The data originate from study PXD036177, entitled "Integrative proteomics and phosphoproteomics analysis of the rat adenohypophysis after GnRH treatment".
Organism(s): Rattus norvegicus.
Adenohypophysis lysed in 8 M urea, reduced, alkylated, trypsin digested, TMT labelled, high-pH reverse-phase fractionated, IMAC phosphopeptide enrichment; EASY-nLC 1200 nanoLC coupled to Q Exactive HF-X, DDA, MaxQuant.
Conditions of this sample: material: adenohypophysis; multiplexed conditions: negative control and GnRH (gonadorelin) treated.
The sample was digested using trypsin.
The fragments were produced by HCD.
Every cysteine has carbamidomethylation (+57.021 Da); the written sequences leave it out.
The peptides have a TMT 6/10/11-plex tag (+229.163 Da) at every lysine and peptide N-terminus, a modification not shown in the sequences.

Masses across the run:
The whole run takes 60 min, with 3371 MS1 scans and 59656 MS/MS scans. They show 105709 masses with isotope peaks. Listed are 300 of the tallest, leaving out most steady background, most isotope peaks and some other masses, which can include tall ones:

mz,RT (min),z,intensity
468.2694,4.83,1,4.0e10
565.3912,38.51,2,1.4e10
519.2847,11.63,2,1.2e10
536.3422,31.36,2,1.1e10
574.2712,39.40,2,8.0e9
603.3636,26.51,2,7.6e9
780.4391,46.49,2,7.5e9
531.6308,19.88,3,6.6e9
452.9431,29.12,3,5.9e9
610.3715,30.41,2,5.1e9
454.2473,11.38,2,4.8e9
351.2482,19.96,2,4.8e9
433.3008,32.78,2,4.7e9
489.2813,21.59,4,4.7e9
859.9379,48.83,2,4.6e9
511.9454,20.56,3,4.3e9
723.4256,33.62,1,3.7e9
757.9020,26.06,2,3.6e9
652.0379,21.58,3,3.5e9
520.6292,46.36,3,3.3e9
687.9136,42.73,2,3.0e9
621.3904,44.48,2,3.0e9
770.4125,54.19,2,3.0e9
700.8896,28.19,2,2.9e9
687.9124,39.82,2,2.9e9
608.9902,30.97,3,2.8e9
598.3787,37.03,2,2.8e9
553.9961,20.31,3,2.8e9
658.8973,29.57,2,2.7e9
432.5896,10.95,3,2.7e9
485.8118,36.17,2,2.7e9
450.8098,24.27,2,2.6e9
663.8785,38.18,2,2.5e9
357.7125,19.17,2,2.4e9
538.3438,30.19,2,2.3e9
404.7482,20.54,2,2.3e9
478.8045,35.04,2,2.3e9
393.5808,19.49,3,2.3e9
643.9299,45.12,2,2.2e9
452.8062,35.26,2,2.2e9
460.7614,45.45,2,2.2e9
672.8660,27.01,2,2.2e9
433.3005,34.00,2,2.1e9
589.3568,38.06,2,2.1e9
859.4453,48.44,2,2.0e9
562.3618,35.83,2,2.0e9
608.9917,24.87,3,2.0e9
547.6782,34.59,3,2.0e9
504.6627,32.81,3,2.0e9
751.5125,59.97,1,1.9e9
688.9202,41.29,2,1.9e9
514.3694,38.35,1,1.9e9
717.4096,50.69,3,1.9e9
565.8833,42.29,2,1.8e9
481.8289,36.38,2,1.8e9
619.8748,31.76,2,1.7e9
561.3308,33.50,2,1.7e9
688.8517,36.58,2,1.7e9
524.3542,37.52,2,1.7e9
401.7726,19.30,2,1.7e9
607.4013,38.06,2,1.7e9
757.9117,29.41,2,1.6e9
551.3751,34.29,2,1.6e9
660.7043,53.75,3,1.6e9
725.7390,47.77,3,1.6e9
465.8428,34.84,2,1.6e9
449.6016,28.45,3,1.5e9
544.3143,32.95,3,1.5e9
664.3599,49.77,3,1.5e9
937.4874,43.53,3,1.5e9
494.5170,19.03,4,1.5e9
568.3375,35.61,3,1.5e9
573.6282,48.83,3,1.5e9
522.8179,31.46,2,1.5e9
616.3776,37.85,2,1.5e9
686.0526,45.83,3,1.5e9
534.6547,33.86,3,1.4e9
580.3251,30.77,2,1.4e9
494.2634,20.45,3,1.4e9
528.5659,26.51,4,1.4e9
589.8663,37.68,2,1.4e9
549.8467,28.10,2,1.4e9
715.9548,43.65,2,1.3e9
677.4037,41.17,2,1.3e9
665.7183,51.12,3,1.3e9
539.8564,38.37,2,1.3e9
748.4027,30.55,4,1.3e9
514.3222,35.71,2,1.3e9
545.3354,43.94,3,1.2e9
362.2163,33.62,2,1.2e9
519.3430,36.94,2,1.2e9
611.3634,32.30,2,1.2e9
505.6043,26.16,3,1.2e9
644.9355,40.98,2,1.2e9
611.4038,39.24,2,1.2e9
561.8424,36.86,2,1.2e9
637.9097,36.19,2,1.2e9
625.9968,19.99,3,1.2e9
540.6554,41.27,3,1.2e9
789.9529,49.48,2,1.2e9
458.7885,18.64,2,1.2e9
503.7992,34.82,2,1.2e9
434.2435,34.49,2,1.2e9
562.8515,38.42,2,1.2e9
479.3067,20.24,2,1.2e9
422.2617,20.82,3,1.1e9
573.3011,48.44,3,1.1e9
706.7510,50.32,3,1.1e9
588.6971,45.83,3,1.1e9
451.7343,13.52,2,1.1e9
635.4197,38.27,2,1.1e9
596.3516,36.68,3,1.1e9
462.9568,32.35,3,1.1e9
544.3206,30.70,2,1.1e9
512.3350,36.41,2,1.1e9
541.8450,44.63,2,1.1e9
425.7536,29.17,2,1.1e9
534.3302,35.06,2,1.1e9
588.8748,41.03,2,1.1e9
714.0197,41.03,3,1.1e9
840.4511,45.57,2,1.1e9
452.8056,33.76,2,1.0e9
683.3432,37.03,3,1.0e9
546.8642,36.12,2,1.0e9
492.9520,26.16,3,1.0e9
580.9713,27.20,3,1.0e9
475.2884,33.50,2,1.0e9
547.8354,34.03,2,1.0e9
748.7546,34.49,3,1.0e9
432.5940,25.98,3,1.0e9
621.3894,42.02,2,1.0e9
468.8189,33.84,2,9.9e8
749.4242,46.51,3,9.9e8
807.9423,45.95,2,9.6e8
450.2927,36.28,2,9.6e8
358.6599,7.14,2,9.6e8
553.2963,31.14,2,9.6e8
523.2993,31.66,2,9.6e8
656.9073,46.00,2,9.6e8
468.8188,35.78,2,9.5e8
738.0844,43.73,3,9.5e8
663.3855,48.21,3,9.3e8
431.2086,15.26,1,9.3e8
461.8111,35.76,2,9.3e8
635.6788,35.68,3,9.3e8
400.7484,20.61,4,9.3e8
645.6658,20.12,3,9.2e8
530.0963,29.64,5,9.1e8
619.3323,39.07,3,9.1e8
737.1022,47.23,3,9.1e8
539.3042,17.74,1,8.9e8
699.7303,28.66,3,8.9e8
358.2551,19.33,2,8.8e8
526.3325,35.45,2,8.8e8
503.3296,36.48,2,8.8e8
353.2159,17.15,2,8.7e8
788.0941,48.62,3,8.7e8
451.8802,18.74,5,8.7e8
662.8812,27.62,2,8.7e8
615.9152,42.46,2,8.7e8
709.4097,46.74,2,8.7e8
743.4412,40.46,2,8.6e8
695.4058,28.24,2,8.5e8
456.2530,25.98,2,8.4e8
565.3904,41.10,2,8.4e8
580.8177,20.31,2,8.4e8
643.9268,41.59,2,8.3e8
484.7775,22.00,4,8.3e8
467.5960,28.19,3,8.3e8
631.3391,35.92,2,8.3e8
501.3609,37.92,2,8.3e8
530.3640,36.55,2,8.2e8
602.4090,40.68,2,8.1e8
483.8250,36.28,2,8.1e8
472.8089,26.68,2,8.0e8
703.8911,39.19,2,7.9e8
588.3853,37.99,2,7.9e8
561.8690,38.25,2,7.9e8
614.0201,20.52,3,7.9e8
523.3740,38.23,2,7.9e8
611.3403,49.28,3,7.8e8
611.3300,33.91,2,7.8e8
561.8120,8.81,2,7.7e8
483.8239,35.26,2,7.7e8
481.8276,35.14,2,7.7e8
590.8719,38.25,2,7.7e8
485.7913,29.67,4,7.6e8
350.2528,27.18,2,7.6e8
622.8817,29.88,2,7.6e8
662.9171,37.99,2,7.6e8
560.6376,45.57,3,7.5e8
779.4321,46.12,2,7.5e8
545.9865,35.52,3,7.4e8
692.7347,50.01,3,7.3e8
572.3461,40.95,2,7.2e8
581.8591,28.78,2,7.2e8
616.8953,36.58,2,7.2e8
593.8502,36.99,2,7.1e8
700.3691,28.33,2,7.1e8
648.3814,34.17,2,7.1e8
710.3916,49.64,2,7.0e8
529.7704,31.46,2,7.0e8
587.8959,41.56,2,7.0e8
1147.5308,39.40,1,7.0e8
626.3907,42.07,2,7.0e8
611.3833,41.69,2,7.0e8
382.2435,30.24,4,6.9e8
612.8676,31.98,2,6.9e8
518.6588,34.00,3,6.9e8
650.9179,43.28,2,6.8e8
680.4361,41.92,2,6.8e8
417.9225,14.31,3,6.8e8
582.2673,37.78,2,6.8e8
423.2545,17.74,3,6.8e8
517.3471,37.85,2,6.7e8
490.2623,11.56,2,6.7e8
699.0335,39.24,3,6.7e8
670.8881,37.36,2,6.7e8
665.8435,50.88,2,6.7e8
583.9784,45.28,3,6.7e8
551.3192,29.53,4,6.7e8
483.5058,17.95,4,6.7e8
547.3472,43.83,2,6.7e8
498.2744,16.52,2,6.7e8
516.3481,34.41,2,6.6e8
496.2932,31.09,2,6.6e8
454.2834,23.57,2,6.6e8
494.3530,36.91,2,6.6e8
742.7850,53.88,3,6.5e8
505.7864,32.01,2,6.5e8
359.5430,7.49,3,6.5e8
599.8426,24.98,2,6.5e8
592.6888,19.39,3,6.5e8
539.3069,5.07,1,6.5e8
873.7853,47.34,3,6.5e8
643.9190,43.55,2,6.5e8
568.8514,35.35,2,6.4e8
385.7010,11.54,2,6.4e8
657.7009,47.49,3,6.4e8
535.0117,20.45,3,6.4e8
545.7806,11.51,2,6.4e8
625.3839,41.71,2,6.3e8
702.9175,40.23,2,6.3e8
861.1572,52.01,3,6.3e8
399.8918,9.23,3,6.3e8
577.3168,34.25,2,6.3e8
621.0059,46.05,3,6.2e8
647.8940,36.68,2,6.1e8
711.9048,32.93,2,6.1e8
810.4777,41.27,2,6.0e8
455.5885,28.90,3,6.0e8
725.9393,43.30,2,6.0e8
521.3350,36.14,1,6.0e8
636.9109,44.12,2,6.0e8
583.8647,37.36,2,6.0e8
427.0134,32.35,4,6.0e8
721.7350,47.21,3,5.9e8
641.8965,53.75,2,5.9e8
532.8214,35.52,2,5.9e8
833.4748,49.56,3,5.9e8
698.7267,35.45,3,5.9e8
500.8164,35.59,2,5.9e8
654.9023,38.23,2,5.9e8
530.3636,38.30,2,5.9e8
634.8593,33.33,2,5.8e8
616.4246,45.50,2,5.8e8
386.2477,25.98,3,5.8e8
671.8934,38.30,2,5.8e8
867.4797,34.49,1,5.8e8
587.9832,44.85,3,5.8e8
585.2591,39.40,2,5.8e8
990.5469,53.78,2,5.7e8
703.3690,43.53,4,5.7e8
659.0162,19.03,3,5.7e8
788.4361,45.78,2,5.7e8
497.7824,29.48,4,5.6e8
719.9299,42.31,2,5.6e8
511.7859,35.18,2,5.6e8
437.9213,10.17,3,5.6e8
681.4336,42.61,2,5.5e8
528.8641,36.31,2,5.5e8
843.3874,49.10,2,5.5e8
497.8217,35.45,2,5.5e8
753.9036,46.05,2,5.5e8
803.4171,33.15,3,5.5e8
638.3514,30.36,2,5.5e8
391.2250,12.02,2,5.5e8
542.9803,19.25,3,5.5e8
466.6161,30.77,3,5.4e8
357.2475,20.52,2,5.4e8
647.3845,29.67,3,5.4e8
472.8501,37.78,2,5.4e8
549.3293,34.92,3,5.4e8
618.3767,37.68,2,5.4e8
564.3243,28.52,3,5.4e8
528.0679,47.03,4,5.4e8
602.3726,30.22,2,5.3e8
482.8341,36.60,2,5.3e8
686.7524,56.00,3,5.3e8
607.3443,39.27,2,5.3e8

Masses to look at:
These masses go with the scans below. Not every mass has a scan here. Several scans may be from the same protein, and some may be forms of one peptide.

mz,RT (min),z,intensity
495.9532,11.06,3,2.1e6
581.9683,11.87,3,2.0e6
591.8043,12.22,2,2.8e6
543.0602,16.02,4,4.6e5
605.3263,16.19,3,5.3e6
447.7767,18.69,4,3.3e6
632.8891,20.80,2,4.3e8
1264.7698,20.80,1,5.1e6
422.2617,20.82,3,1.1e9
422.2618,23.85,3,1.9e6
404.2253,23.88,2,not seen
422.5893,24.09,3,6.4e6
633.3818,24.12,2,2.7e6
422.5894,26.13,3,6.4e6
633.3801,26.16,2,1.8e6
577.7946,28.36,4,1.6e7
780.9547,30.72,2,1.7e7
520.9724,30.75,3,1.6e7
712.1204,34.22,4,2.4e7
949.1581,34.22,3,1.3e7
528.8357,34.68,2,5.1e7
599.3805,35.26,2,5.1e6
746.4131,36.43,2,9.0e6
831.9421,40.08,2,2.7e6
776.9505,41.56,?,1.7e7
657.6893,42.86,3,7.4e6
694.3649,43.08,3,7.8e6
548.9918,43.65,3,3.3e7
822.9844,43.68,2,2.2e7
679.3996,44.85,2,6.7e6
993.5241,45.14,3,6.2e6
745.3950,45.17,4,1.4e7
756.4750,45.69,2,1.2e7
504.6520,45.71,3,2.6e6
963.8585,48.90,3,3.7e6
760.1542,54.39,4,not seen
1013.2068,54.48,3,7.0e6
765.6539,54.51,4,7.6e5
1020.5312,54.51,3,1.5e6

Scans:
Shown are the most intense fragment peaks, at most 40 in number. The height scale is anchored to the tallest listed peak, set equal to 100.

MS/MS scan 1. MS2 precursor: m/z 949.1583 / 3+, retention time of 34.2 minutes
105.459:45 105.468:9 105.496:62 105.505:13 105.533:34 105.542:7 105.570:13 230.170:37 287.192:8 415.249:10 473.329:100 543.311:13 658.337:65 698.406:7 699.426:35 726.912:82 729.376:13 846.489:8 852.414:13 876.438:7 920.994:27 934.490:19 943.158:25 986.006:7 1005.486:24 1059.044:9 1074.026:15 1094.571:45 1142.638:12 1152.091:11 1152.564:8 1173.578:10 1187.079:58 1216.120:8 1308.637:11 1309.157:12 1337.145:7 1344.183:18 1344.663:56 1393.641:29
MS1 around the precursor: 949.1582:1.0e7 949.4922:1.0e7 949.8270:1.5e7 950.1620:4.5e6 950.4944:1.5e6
Peak labels: y2 (473.329), y11²⁺ (726.912), b4 (658.337), b20²⁺ (1187.079), y18²⁺ (1094.571), tag ion (230.170), y4 (699.426), b11 (1393.641), y15²⁺ (920.994), prec-H2O³⁺ (943.158), b7 (1005.486), b18²⁺ (1074.026), b14²⁺ (852.414), b3 (543.311), b5 (729.376), y8 (1142.638), y19²⁺ (1152.091), b2 (415.249), y17²⁺ (1059.044), y5 (846.489), b1 (287.192), y20²⁺ (1216.120), b6 (876.438), y10²⁺ (698.406)
Rank 1: GQQDAFEGTTEGPRPQAFPEPK
Conf.: 99%
Competing matches: none found

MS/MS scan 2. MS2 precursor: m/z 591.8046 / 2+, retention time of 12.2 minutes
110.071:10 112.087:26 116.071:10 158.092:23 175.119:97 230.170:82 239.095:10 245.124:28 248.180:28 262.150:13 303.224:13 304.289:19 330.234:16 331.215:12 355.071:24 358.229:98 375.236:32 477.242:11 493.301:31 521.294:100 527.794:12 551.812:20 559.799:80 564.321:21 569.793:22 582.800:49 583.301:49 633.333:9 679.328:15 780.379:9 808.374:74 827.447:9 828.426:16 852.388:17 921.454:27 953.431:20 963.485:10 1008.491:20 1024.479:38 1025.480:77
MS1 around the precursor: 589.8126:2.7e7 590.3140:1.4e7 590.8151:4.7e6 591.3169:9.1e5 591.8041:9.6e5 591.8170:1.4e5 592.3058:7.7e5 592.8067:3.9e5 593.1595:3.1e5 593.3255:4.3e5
Peak labels: y1 (175.119), tag ion (230.170), b5 (808.374), prec-H2O²⁺ iso1 (583.301), prec-H2O²⁺ (582.800), y3 (375.236), y2-NH3 (245.124), b6 (921.454), imm. R-NH3 (112.087), y1-NH3 (158.092), b7 (1008.491), y7 (852.388), b4 (679.328), a1 (303.224), y2 (262.150), b1 (331.215), a5 (780.379)
Rank 1: TTCSEISR
Conf.: 95%
Competing matches: none found

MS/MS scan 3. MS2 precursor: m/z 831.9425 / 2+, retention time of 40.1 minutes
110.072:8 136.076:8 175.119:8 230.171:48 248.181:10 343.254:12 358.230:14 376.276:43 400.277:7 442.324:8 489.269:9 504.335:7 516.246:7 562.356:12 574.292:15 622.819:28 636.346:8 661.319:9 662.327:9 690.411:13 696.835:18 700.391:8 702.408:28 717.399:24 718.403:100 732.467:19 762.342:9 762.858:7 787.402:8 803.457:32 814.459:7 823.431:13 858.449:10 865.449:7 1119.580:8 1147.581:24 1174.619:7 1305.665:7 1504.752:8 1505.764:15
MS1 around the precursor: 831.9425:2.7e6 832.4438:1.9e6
Peak labels: tag ion (230.171), y1 (376.276), b1 (358.230), prec-NH3²⁺ (823.431), b2 (489.269), imm. Y (136.076), b3 (636.346), y7 (1174.619), b5 (865.449), y8 (1305.665), y2 (504.335)
Rank 1: QMFTQMYQK
Conf.: 99%
Competing matches: none found

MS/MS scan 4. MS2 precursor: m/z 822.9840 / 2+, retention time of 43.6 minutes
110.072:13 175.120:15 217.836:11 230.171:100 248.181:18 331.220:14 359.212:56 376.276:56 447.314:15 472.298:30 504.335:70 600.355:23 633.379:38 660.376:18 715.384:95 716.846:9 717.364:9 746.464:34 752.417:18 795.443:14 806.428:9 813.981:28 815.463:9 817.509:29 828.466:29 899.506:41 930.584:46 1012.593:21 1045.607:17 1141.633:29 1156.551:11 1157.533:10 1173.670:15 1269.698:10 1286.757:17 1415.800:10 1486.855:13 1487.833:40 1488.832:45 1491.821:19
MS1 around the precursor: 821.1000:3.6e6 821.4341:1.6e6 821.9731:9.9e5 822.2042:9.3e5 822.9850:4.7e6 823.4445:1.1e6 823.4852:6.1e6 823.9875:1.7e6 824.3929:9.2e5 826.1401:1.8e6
Peak labels: tag ion (230.171), b4 (715.384), y3 (504.335), y1 (376.276), b1 (359.212), y7 (930.584), b6 (899.506), y4 (633.379), y5 (746.464), b2 (472.298), b8 (1141.633), b5 (828.466), prec-H2O²⁺ (813.981), b3 (600.355), b7 (1012.593), y10 (1286.757), y8 (1045.607), y9 (1173.670), y2 (447.314), a1 (331.220), b10 (1269.698)
Rank 1: ELQDLALQ[+0.9840]GAK
Conf.: 99%
Competing matches: none found

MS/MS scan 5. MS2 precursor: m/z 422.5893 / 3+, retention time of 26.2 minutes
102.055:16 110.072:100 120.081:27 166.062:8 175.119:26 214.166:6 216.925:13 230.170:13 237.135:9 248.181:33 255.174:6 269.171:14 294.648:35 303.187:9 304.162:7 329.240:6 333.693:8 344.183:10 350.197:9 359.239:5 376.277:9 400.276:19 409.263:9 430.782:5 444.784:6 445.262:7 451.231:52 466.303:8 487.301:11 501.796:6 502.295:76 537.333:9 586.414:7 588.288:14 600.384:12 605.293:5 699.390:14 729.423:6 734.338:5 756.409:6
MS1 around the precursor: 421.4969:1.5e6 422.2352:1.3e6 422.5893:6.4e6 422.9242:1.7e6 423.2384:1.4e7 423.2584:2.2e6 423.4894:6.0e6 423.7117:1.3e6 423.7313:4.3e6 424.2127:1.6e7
Peak labels: imm. H (110.072), int AHQ[+0.9840]L (451.231), y1 (175.119), b2 (400.276), b3²⁺ (269.171), tag ion (230.170), y5 (600.384), y4 (487.301), b3 (537.333), b4²⁺ (333.693), b6-H2O²⁺ (445.262), y6 (729.423), b1 (329.240), y3 (359.239)
Rank 1: VAHQ[+0.9840]LQALR
Conf.: 99%
Competing matches: none found

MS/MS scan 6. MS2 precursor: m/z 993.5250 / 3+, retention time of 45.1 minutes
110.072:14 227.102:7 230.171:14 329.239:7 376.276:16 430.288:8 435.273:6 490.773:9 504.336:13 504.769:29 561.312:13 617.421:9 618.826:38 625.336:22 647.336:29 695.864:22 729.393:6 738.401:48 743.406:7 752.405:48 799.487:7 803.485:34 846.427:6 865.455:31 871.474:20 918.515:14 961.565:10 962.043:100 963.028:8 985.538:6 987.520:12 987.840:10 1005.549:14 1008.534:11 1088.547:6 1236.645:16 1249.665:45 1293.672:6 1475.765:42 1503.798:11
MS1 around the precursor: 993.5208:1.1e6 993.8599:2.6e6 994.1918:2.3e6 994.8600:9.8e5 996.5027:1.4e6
Peak labels: b12²⁺ (752.405), y9 (1249.665), y11 (1475.765), b9²⁺ (618.826), y5 (803.485), b14²⁺ (865.455), b10²⁺ (647.336), b7²⁺ (504.769), y9²⁺ (625.336), b11²⁺ (695.864), b6 (871.474), y1 (376.276), b9 (1236.645), imm. H (110.072), y7 (1005.549), y6 (918.515), tag ion (230.171), b8²⁺ (561.312), y2 (504.336), b16²⁺ (987.520), b7 (1008.534), b12 (1503.798), prec-NH3³⁺ (987.840), y3 (617.421), b2 (430.288), b1 (329.239), int PE (227.102), b12-H2O²⁺ (743.406), b10 (1293.672), b18²⁺ (1088.547)
Rank 1: VTPSQEHLDGPLPEPFSN[+0.9840]GEIQK
Conf.: 99%
Competing matches: none found

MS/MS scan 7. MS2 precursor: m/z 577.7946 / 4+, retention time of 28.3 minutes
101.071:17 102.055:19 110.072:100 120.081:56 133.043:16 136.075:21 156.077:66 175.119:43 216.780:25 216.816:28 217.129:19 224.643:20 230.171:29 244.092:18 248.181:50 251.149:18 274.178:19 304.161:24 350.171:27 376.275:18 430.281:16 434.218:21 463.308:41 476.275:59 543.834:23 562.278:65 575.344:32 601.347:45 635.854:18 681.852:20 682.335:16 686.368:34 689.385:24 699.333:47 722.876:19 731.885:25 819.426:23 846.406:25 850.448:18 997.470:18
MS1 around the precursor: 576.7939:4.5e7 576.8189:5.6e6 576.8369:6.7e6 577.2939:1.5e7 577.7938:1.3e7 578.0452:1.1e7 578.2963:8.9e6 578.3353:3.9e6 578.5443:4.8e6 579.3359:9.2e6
Peak labels: imm. H (110.072), y1 (156.077), b2 (476.275), b3 (575.344), tag ion (230.171), int SVY (350.171), b4 (689.385), y6 (819.426), imm. Y (136.075), imm. E (102.055), int GAD (244.092), y2-H2O (251.149), imm. Q (101.071)
Rank 1: M[+15.9949]VVNEGADGGQSVYHIHLH
Conf.: 35%
Competing matches: none of these (65%)

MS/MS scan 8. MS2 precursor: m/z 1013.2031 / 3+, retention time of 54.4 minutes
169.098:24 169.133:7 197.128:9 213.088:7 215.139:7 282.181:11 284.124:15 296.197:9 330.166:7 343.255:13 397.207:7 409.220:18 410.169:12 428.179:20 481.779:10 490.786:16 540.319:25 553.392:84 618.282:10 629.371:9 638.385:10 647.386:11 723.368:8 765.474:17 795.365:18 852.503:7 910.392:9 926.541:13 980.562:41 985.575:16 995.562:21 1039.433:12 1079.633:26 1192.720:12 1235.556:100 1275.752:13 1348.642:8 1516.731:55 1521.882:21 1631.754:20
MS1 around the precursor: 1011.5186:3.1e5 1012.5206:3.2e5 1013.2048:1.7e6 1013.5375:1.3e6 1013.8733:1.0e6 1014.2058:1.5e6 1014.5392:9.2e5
Peak labels: y11 (1235.556), b3 (553.392), y14 (1516.731), b7 (980.562), b8 (1079.633), int PA (169.098), b12 (1521.882), int PDSQ (428.179), y15 (1631.754), y3 (409.220), y7 (795.365), b5 (765.474), int DPA (284.124), b1 (343.255), b10-H2O (1275.752), b9 (1192.720), y9 (1039.433), int PAL (282.181), y11²⁺ (618.282), int PV (197.128), y8 (910.392), y12 (1348.642), int PV-CO (169.133), int PD (213.088), b6 (852.503), int IDPA (397.207), int TID (330.166), int LT (215.139)
Rank 1: LPIPDSQVLTIDPALPVEDAAEDYAR
Conf.: 99%
Competing matches: none found

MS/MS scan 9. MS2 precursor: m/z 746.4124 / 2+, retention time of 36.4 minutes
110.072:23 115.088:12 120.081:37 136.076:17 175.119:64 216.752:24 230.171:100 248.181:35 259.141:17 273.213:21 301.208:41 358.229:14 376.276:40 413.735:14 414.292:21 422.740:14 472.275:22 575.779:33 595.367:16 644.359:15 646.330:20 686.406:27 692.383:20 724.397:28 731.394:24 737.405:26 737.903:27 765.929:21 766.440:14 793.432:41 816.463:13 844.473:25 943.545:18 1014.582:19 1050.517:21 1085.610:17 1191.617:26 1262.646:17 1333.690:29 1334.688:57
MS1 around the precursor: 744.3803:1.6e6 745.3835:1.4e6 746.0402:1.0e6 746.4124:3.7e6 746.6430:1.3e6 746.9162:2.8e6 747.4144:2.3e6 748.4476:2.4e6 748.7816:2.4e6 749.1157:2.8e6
Peak labels: tag ion (230.171), y1 (175.119), b1 (301.208), prec-NH3²⁺ (737.903), y12 (1191.617), prec-H2O²⁺ (737.405), b7 (844.473), b6 (731.394), a1 (273.213), b9 (1014.582), b8 (943.545), y2-NH3 (259.141), b10 (1085.610), b5 (644.359), b2 (358.229)
Rank 1: AGGTQSIVAAMTR
Conf.: 99%
Competing matches: none found

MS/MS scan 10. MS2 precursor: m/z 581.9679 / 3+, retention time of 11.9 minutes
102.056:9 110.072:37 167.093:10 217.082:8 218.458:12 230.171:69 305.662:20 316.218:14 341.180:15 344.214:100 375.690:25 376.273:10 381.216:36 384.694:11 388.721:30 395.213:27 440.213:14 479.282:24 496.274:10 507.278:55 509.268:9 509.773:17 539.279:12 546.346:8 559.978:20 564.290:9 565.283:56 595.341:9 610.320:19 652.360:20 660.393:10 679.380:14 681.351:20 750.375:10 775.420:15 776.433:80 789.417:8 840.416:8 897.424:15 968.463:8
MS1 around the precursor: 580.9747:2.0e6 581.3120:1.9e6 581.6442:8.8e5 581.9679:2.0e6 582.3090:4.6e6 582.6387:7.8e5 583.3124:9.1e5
Peak labels: y5 (776.433), tag ion (230.171), imm. H (110.072), y5²⁺ (388.721), b6-H2O²⁺ (375.690), b4²⁺ (305.662), b5 (681.351), b4 (610.320), b7 (897.424), b5²⁺ (341.180), b7-H2O²⁺ (440.213), y4 (679.380), b3 (539.279), b6²⁺ (384.694), b6-H2O (750.375), y1-H2O (102.056), y2-H2O (217.082), b8 (968.463)
Rank 1: HGDAASEAPSKDT
Conf.: 99%
Competing matches: none found

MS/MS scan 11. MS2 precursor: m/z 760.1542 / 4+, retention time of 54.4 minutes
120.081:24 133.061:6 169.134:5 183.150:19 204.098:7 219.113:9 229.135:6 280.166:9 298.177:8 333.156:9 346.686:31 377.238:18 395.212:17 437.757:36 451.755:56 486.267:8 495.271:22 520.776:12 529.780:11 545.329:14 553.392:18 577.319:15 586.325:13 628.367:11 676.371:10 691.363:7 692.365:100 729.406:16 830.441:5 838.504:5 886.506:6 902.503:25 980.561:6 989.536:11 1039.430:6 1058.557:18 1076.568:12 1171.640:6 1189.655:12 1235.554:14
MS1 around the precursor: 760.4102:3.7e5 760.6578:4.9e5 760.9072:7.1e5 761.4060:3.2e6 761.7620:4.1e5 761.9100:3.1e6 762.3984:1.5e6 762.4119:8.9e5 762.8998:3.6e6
The same neutral mass as scan 8, in a different charge state and at about the same time. Shared peaks include that scan's b3, b7, y9 and y11.
Peak labels: b3 (553.392), y11 (1235.554), b7 (980.561), y9 (1039.430)
Rank 1: LPIPDSQVLTIDPALPVEDAAEDYAR
Conf.: 60%
Competing matches: none of these (40%)

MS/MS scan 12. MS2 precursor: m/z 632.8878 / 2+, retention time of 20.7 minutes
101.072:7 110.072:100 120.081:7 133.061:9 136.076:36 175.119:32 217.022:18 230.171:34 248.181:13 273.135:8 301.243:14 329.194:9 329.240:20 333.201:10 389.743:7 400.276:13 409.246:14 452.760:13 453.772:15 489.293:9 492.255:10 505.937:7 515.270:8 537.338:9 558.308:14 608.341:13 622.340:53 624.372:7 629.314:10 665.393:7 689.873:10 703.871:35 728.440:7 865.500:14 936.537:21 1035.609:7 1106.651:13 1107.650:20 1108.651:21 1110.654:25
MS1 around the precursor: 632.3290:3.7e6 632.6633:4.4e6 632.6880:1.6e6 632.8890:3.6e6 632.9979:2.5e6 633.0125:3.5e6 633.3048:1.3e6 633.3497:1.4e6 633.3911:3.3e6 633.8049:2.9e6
Relative to scan 5, this peptide measures about 0.99 Da lighter. Recurring here: that scan's b1, b2, b3 and y1. Moved by the same mass, divided by the ion's charge: that scan's b4²⁺ to 333.201, y6 to 728.440.
Peak labels: imm. H (110.072), tag ion (230.171), y1 (175.119), y8 (936.537), b1 (329.240), b6²⁺ (453.772), y7 (865.500), a1 (301.243), b2 (400.276), b4²⁺ (333.201), b7²⁺ (489.293), b3 (537.338), prec-NH3²⁺ (624.372), y6 (728.440), b5²⁺ (389.743), b4 (665.393), imm. Q (101.072)
Rank 1: VAHQLQALR
Conf.: 99%
Competing matches: none found

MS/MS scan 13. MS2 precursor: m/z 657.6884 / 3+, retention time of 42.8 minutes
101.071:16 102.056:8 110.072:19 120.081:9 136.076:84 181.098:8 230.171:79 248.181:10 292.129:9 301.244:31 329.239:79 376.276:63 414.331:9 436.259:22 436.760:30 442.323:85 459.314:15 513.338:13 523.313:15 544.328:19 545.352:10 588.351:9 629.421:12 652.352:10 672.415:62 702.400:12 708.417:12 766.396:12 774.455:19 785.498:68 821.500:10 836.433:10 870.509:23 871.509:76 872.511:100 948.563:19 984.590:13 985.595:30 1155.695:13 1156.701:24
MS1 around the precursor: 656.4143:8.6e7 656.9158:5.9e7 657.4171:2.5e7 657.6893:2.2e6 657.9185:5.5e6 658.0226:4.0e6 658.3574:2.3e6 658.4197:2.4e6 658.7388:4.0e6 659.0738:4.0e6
Peak labels: b2 (442.323), imm. Y (136.076), tag ion (230.171), b1 (329.239), b5 (785.498), y1 (376.276), b4 (672.415), a1 (301.244), b6 (948.563), imm. Q (101.071), y2 (523.313), y2-CH4SO (459.314), y4 (766.396), y4-CH4SO (702.400), y3 (652.352), int YQ (292.129), a2 (414.331), imm. E (102.056)
Rank 1: VITELYQENEM[+15.9949]K
Conf.: 99%
Competing matches: none found

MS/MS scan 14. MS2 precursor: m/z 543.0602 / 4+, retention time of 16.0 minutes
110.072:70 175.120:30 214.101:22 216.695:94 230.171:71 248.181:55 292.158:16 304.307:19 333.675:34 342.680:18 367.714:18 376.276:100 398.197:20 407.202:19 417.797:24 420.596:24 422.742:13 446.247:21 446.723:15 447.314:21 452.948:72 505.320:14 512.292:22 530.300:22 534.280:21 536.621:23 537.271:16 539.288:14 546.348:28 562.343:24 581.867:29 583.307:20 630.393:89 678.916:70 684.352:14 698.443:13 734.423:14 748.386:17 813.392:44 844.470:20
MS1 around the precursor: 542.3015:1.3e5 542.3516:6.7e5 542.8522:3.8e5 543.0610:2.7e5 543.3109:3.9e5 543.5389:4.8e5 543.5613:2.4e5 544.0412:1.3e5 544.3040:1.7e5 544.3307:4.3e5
Peak labels: y1 (376.276), y8²⁺ (630.393), y9³⁺ (452.948), tag ion (230.171), y9²⁺ (678.916), imm. H (110.072), b5 (813.392), b4-H2O²⁺ (333.675), y7²⁺ (581.867), y6²⁺ (546.348), y8³⁺ (420.596), y3²⁺ (417.797), b2 (446.247), b3 (583.307), b5-H2O²⁺ (398.197), b5²⁺ (407.202), b4²⁺ (342.680), b3²⁺ (292.158), b6-H2O²⁺ (446.723), b4 (684.352)
Rank 1: SEHTEPPAAADTKK
Conf.: 99%
Competing matches: none found

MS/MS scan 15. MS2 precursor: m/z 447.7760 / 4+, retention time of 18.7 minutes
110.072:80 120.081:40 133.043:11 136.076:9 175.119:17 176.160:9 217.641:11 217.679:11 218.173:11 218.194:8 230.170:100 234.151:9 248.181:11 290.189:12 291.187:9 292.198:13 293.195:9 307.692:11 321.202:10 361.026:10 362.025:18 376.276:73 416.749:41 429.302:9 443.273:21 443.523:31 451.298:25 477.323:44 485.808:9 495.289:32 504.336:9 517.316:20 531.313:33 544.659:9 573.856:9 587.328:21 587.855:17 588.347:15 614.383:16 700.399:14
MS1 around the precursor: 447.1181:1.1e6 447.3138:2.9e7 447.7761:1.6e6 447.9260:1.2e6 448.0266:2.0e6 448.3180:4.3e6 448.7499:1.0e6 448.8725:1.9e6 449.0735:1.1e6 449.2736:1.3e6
Peak labels: tag ion (230.170), imm. H (110.072), y1 (376.276), y2 (477.323), b5²⁺ (531.313), prec-NH3⁴⁺ (443.523), b4²⁺ (451.298), prec-H2O⁴⁺ (443.273), b6²⁺ (587.855), y3 (614.383), imm. C(cam) (133.043), y3²⁺ (307.692)
Rank 1: KVTNCLHTK
Conf.: 99%
Competing matches: none found

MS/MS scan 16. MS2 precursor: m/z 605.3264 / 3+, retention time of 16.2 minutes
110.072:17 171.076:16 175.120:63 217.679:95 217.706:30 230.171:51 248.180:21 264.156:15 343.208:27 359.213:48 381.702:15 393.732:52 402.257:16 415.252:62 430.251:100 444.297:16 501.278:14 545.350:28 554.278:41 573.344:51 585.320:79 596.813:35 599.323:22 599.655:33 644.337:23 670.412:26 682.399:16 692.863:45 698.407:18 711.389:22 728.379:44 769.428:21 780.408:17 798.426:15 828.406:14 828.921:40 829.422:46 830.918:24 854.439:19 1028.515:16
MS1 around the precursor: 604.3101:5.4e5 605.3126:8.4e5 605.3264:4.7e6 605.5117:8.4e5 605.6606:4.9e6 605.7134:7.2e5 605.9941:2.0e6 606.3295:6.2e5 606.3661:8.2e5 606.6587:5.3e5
Peak labels: b2 (430.251), y1 (175.120), y7²⁺ (393.732), tag ion (230.171), b1 (359.213), y13²⁺ (692.863), y14²⁺ (728.379), prec-NH3³⁺ (599.655), y3 (343.208), y12²⁺ (644.337), prec-H2O³⁺ (599.323), b5 (711.389), y7-NH3 (769.428), b6-H2O (780.408), y6-NH3 (682.399), a2 (402.257), b8 (1028.515), b6 (798.426)
Rank 1: EAPPSSTESSIRPAR
Conf.: 99%
Competing matches: none found

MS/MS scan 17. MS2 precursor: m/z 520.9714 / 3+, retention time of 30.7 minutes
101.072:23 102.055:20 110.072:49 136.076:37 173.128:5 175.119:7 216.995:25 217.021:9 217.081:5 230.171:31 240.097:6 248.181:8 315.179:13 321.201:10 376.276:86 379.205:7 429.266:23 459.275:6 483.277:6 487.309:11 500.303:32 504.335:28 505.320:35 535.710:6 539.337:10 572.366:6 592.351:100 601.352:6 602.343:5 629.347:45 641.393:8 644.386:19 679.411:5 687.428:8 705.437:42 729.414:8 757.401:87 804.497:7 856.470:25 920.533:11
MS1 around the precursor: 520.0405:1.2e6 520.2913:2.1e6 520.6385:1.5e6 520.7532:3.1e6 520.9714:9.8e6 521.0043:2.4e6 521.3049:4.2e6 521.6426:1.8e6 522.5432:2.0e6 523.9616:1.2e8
Peak labels: y3 (592.351), b5 (757.401), y1 (376.276), b4 (629.347), y4 (705.437), y2 (505.320), b3 (500.303), tag ion (230.171), b6 (856.470), imm. Q (101.072), b2 (429.266), imm. E (102.055), y2-H2O (487.309), a5 (729.414), y4-H2O (687.428), y5 (804.497), b3-NH3 (483.277), a4 (601.352), int SE (217.081)
Rank 1: AQAEQVLSEK
Conf.: 99%
Competing matches: none found

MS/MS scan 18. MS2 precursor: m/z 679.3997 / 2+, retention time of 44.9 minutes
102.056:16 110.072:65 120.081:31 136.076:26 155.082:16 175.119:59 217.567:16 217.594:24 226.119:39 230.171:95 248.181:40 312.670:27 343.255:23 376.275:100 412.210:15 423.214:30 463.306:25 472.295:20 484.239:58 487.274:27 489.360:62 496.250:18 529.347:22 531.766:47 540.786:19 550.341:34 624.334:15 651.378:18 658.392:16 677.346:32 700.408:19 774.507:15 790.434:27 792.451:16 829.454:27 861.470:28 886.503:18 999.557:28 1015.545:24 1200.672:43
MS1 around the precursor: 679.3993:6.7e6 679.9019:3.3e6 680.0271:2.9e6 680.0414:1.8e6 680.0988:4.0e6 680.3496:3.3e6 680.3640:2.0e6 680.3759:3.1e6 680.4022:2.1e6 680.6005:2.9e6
Peak labels: tag ion (230.171), y1 (175.119), b7 (999.557), b5 (829.454), y9 (1015.545), b1 (343.255), y5 (529.347), b2 (472.295), b4 (700.408), y8 (886.503), y6 (658.392), imm. E (102.056)
Rank 1: LEVEELGLAR
Conf.: 99%
Competing matches: none found

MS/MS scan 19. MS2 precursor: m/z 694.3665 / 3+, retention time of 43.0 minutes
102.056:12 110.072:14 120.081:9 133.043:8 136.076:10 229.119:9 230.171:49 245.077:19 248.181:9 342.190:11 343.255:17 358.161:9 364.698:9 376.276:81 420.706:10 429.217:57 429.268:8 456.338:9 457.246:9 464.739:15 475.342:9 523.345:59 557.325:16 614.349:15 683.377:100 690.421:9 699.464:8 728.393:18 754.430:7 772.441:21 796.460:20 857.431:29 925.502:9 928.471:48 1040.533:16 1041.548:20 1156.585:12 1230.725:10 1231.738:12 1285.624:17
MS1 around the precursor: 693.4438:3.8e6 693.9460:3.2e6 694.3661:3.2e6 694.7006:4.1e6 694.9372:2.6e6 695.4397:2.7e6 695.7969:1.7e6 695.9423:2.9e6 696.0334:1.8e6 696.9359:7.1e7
Peak labels: y3 (683.377), y1 (376.276), y2 (523.345), tag ion (230.171), b7 (928.471), b6 (857.431), y4 (796.460), b8 (1041.548), int DE (245.077), b5 (728.393), b10 (1285.624), y6 (1040.533), b3 (557.325), b4 (614.349), imm. E (102.056), b9 (1156.585), y3²⁺ (342.190), int LD (229.119), y5 (925.502), imm. F (120.081), int LDE (358.161), imm. C(cam) (133.043), b2 (429.268)
Rank 1: AQQGNEALDEICFK
Conf.: 99%
Competing matches: none found

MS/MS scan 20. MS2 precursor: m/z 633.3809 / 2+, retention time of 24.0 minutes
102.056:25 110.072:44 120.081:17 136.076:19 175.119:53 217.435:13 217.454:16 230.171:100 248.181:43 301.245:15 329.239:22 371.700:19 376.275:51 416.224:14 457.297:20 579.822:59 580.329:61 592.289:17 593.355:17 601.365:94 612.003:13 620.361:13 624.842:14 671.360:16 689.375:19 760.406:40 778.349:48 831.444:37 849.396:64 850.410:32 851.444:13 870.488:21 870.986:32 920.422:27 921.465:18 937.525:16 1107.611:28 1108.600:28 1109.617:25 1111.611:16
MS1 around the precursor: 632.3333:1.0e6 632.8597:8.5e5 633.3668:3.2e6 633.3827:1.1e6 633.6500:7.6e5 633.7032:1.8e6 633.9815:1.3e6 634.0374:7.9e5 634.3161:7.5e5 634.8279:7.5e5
Peak labels: none
Rank 1: unassigned

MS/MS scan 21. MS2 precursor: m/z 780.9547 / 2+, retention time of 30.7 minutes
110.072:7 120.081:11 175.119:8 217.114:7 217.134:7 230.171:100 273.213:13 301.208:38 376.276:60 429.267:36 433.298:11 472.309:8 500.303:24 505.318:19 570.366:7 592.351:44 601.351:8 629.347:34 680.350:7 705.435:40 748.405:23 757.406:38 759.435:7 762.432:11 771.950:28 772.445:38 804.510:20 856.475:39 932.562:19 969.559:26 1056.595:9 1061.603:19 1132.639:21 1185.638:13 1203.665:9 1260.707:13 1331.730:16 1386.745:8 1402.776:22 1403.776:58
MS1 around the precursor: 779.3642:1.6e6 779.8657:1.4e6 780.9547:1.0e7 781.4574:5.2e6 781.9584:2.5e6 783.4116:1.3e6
Same neutral mass as scan 17, in a different charge state and at about the same time. Recurring here: scan 17's b4, b5, b6, y1, y2, y3, y4 and y5.
Peak labels: tag ion (230.171), y1 (376.276), y3 (592.351), y4 (705.435), b6 (856.475), b1 (301.208), prec-NH3²⁺ (772.445), b5 (757.406), b2 (429.267), b4 (629.347), prec-H2O²⁺ (771.950), b7 (969.559), b3 (500.303), y8 (1132.639), y5 (804.510), y7 (1061.603), y2 (505.318), y6 (932.562), b9 (1185.638), a1 (273.213), y9 (1260.707), b8 (1056.595), a4 (601.351), a3 (472.309)
Rank 1: AQAEQVLSEK
Conf.: 99%
Competing matches: none found

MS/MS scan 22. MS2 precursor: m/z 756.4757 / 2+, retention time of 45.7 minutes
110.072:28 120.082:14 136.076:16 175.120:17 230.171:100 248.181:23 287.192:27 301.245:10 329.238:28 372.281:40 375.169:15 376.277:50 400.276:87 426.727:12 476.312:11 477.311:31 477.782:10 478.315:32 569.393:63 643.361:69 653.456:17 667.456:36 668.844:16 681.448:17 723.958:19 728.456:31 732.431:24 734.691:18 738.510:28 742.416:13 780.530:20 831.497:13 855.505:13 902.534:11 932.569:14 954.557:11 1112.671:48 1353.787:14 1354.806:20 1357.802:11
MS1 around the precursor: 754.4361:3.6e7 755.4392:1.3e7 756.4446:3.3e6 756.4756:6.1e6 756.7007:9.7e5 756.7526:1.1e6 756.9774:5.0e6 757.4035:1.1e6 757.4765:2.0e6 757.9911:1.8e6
Peak labels: tag ion (230.171), b2 (400.276), b7²⁺ (569.393), y8 (1112.671), a2 (372.281), b9²⁺ (667.456), int PLAVK (738.510), b1 (287.192), y4 (732.431), b5 (681.448), a5 (653.456), y3 (375.169), y5 (831.497), y6 (902.534)
Rank 1: GLPLAVKPVC
Conf.: 99%
Competing matches: none found

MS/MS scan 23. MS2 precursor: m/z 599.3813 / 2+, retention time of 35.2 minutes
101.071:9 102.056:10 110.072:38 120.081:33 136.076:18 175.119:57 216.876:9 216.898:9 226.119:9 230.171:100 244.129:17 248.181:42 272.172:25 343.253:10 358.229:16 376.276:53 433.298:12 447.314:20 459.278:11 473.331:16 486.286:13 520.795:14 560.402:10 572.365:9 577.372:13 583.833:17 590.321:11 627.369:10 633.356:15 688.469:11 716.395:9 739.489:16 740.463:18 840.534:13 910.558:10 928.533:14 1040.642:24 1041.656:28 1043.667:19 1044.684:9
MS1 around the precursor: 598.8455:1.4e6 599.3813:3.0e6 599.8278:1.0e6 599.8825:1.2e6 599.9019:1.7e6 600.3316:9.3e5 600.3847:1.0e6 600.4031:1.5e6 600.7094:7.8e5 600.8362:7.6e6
Peak labels: tag ion (230.171), y1 (175.119), b1 (358.229), y7 (739.489), y8 (840.534), b2 (459.278), b7 (910.558), b4 (627.369), imm. Q (101.071)
Rank 1: QTPALVALR
Conf.: 99%
Competing matches: none found

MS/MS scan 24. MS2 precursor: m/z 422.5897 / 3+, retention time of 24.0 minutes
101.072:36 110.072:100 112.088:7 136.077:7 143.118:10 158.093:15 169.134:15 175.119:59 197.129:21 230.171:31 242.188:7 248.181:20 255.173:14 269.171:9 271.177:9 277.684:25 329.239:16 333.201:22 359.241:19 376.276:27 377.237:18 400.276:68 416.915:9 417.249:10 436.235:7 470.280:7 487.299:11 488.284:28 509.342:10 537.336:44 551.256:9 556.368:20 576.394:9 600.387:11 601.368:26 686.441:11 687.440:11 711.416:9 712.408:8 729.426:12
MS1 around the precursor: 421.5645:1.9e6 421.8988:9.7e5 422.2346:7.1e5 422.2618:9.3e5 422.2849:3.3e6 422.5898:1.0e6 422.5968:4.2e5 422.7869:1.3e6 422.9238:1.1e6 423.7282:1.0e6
The same precursor as scan 5, but 2 min earlier. A modification may sit on another residue here, which would move the fragments between the two sites. Recurring here: that scan's b1, b2, b3, b3²⁺, y1, y3 and y6.
Peak labels: imm. H (110.072), b2 (400.276), y1 (175.119), b3 (537.336), imm. Q (101.072), tag ion (230.171), y4 (488.284), y5 (601.368), b4²⁺ (333.201), y3 (359.241), b1 (329.239), y1-NH3 (158.093), y6 (729.426), a3 (509.342), prec-NH3³⁺ iso1 (417.249), b3²⁺ (269.171), y2-NH3 (271.177), prec-NH3³⁺ (416.915), imm. R-NH3 (112.088)
Rank 1: VAHQLQ[+0.9840]ALR
Conf.: 98%
Competing matches: none found

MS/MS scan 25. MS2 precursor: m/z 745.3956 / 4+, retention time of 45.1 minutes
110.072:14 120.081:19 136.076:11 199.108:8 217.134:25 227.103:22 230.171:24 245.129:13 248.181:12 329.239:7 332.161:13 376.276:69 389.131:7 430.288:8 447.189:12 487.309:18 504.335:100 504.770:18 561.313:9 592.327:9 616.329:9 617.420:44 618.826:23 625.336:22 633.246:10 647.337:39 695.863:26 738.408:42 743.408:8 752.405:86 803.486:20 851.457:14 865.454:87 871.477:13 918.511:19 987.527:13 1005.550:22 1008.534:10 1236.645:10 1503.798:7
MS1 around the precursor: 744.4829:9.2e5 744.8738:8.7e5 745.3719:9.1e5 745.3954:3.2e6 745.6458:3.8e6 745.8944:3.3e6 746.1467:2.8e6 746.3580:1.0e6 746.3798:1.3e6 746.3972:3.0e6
Same neutral mass as scan 6, in a different charge state and at about the same time. Recurring here: scan 6's b14²⁺, y1, y2, y3, y5, y6, y7 and y9²⁺.
Peak labels: y2 (504.335), b14²⁺ (865.454), b12²⁺ (752.405), y1 (376.276), y3 (617.420), b10²⁺ (647.337), b11²⁺ (695.863), int PF-CO (217.134), tag ion (230.171), b9²⁺ (618.826), y9²⁺ (625.336), int PE (227.103), y7 (1005.550), y5 (803.486), imm. F (120.081), y6 (918.511), y2-NH3 (487.309), b7²⁺ (504.770), imm. H (110.072), int PF (245.129), b6 (871.477), int PFS (332.161), int PFSN[+0.9840] (447.189), b9 (1236.645), b7 (1008.534), b8²⁺ (561.313), y9-H2O²⁺ (616.329), b2 (430.288), int TP (199.108), b1 (329.239), b12 (1503.798), int SN[+0.9840]GE (389.131)
Rank 1: VTPSQEHLDGPLPEPFSN[+0.9840]GEIQK
Conf.: 99%
Competing matches: none found

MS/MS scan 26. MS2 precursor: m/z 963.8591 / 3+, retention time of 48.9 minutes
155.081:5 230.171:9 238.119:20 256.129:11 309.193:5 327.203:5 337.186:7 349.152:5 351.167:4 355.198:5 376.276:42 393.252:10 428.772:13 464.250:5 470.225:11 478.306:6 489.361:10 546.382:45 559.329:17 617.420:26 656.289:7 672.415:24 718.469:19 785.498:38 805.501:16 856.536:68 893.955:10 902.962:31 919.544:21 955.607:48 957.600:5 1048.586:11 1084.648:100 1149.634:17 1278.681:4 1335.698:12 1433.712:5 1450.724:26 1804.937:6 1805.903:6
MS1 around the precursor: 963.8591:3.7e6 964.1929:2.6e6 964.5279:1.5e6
Peak labels: b8 (1084.648), b6 (856.536), b7 (955.607), y3 (546.382), y1 (376.276), b5 (785.498), y16²⁺ (902.962), y12 (1450.724), y4 (617.420), b4 (672.415), y7 (919.544), int PGT-H2O (238.119), y5 (718.469), y9 (1149.634), b3 (559.329), y6 (805.501), y11 (1335.698), int PGT (256.129), int PGTVN[+0.9840] (470.225), y8 (1048.586), y2 (489.361), y16-H2O²⁺ (893.955), tag ion (230.171), int PGTV (355.198), y12-NH3 (1433.712), int PG (155.081), y10 (1278.681)
Rank 1: TLDLLAVEPGTVN[+0.9840]GETENSTAGLK selected as M+1
Conf.: 90%
Competing matches: none found

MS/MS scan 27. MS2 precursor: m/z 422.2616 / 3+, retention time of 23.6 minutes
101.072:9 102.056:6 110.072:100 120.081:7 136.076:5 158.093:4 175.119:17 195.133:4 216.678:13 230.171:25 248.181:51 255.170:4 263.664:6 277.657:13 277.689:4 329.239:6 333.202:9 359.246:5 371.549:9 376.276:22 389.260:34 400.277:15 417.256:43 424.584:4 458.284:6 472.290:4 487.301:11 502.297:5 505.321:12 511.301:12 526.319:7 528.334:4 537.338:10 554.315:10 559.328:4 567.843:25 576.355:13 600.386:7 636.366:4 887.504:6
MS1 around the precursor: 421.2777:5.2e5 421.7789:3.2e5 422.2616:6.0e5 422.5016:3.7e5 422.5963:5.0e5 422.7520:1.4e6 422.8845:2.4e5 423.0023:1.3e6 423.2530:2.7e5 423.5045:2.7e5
The same neutral mass as scan 12, in a different charge state, but 3 min later. Shared peaks include that scan's b1, b2, b3, b4²⁺ and y1.
Peak labels: imm. H (110.072), tag ion (230.171), y1 (175.119), b2 (400.277), y4 (487.301), b3 (537.338), b4²⁺ (333.202), imm. Q (101.072), y5 (600.386), b1 (329.239), y3 (359.246), y1-NH3 (158.093)
Rank 1: VAHQLQALR
Conf.: 99%
Competing matches: none found

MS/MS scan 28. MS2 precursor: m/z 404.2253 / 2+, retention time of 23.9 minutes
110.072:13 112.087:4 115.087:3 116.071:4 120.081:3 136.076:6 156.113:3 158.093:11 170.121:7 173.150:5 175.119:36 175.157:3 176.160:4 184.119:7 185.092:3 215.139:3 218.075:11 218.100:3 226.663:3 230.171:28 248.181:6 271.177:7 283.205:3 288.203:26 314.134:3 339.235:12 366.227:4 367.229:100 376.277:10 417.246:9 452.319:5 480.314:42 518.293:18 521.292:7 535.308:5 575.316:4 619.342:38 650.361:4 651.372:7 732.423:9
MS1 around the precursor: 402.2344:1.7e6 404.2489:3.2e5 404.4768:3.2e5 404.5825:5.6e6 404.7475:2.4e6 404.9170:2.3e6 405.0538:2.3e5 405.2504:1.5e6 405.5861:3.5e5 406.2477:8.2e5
Peak labels: none
Rank 1: no confident match

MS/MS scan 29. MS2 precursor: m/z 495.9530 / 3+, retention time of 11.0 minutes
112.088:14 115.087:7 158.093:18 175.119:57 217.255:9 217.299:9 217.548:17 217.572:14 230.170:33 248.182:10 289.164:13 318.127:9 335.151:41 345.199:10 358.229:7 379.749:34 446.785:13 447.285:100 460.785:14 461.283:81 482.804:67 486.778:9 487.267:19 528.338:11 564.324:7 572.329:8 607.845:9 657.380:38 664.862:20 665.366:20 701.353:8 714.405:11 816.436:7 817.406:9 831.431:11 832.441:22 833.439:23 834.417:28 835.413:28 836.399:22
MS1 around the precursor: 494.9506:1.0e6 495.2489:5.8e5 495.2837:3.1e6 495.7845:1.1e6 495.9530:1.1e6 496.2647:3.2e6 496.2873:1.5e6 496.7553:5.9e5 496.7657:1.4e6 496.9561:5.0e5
Peak labels: y1 (175.119), tag ion (230.170), y4 (487.267), y1-NH3 (158.093), imm. R-NH3 (112.088), b1 (345.199), b7²⁺ (607.845), b6²⁺ (564.324)
Rank 1: DEKPAQSPR
Conf.: 90%
Competing matches: none found

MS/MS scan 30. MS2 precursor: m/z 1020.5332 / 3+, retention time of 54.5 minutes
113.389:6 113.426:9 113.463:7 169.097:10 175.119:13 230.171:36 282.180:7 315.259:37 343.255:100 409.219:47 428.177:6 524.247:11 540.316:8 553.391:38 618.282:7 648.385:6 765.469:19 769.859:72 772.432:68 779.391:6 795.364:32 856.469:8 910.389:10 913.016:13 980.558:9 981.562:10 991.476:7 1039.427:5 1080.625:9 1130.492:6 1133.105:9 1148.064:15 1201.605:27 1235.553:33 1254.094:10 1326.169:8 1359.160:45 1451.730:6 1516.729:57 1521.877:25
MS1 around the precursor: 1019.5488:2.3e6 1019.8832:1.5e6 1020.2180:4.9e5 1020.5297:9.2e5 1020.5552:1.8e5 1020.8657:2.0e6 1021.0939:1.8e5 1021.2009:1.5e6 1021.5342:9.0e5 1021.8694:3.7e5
Peak labels: b1 (343.255), y14 (1516.729), y3 (409.219), y25²⁺ (1359.160), b3 (553.391), a1 (315.259), tag ion (230.171), y11 (1235.553), y7 (795.364), b5 (765.469), y21²⁺ (1148.064), y1 (175.119), y4 (524.247), int PA (169.097), b7 iso1 (981.562), y8 (910.389), y23²⁺ (1254.094), b7 (980.558), y11²⁺ (618.282), int PAL (282.180), int PDSQ (428.177), y9 (1039.427)
Rank 1: LPIPDSQVLTIDPALPVEDAAEDYAR with a sodium ion in place of a proton (+21.982 Da); the site is not settled
Conf.: 40%
Competing matches: none of these (60%)

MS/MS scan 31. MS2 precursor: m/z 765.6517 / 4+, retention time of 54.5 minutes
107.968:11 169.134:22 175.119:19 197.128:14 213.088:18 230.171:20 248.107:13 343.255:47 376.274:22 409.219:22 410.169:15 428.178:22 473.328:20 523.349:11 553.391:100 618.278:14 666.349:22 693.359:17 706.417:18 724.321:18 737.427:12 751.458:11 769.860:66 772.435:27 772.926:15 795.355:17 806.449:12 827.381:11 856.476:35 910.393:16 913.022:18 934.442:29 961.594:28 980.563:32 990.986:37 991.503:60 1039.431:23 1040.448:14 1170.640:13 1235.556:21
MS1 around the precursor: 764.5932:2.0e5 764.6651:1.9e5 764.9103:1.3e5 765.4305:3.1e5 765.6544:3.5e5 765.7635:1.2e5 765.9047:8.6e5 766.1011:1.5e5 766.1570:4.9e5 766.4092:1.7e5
Against scan 8, the neutral mass is about 21.99 Da heavier. Recurring here: scan 8's b3, b7, y3, y7, y8, y9, y11 and y11²⁺.
Peak labels: b3 (553.391), b1 (343.255), y18²⁺ (990.986), b7 (980.563), y17²⁺ (934.442), y9 (1039.431), int PV-CO (169.134), y3 (409.219), int PDSQ (428.178), y11 (1235.556), tag ion (230.171), y1 (175.119), int PD (213.088), y6 (724.321), y7 (795.355), y8 (910.393), int PV (197.128), y11²⁺ (618.278), y15²⁺ (827.381)
Rank 1: LPIPDSQVLTIDPALPVEDAAEDYAR + a sodium ion in place of a proton (+21.982 Da) (site open)
Conf.: 90%
Competing matches: none found

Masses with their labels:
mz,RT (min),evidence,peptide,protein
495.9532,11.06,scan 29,DEKPAQSPR,Tspyl5
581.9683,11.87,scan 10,HGDAASEAPSKDT,Chga
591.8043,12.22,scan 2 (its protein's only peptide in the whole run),TTCSEISR,Gimap9 (rests on one peptide)
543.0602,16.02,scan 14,SEHTEPPAAADTKK,Nherf1
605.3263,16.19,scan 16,EAPPSSTESSIRPAR,Oxr1
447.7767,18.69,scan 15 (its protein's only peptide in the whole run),KVTNCLHTK,Rcbtb1 (rests on one peptide)
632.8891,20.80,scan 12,VAHQLQALR,Chga
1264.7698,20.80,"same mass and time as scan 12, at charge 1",VAHQLQALR,Chga
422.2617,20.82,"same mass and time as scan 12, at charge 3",VAHQLQALR,Chga
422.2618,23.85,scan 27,VAHQLQALR,Chga
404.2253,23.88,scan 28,not assigned,-
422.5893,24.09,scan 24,VAHQLQ[+0.9840]ALR,Chga
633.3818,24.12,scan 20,not assigned,-
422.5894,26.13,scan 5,VAHQ[+0.9840]LQALR,Chga
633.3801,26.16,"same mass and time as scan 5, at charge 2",VAHQ[+0.9840]LQALR,Chga
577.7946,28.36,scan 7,M[+15.9949]VVNEGADGGQSVYHIHLH (only a guess),"Hint1, if the peptide is right"
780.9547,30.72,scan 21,AQAEQVLSEK,Mia2
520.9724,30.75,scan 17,AQAEQVLSEK,Mia2
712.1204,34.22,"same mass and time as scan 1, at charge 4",GQQDAFEGTTEGPRPQAFPEPK,Chga
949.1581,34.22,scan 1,GQQDAFEGTTEGPRPQAFPEPK,Chga
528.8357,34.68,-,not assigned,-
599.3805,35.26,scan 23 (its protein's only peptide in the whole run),QTPALVALR,Akr1c9 (rests on one peptide)
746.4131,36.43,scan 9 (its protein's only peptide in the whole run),AGGTQSIVAAMTR,Armc6 (rests on one peptide)
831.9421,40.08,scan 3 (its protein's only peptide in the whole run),QMFTQMYQK,Anxa7 (rests on one peptide)
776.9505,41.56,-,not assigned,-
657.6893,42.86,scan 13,VITELYQENEM[+15.9949]K,Mia2
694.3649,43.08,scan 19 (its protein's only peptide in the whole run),AQQGNEALDEICFK,Ints8 (rests on one peptide)
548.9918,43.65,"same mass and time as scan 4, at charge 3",ELQDLALQ[+0.9840]GAK,Chga
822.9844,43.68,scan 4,ELQDLALQ[+0.9840]GAK,Chga
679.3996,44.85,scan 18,LEVEELGLAR,Tspyl5
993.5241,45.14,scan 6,VTPSQEHLDGPLPEPFSN[+0.9840]GEIQK,Nherf1
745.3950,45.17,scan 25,VTPSQEHLDGPLPEPFSN[+0.9840]GEIQK,Nherf1
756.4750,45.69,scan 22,GLPLAVKPVC,Dpyd
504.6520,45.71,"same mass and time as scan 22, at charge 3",GLPLAVKPVC,Dpyd
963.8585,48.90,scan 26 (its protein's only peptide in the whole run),TLDLLAVEPGTVN[+0.9840]GETENSTAGLK selected as M+1,Ints8 (rests on one peptide)
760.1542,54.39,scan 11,LPIPDSQVLTIDPALPVEDAAEDYAR (uncertain),"Pgls, if the peptide is right"
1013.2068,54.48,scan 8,LPIPDSQVLTIDPALPVEDAAEDYAR,Pgls
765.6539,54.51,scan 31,"LPIPDSQVLTIDPALPVEDAAEDYAR, carrying a sodium ion in place of a proton (+21.982 Da) at an undetermined site",Pgls
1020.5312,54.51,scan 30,LPIPDSQVLTIDPALPVEDAAEDYAR with a sodium ion in place of a proton (+21.982 Da); the site is not settled (only a guess),"Pgls, if the peptide is right"

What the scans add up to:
- Scans 1, 4, 5, 10, 12, 24 and 27: 4 peptides of Chromogranin-A (Chga, P10354). These scans cover residues 78-88, 132-144, 154-175 and 456-464 of its 466 residues.
- Scans 6, 14 and 25: 2 peptides of Na(+)/H(+) exchange regulatory cofactor NHE-RF1 (Nherf1, Q9JJ19). These scans cover residues 117-130 and 241-263 of its 356 residues.
- Scans 13, 17 and 21: 2 peptides of Melanoma inhibitory activity protein 2 (Mia2, A0A8I5ZSK4). These scans cover residues 855-864 and 988-999 of its 1405 residues.
- Scans 18 and 29: 2 peptides of Testis-specific Y-encoded-like protein 5 (Tspyl5, D3ZLU5). These scans cover residues 35-43 and 274-283 of its 410 residues.
- Scans 19 and 26: 2 peptides of Integrator complex subunit 8 (Ints8, A0A0G2K0V1). These scans cover residues 298-321 and 449-462 of its 1074 residues.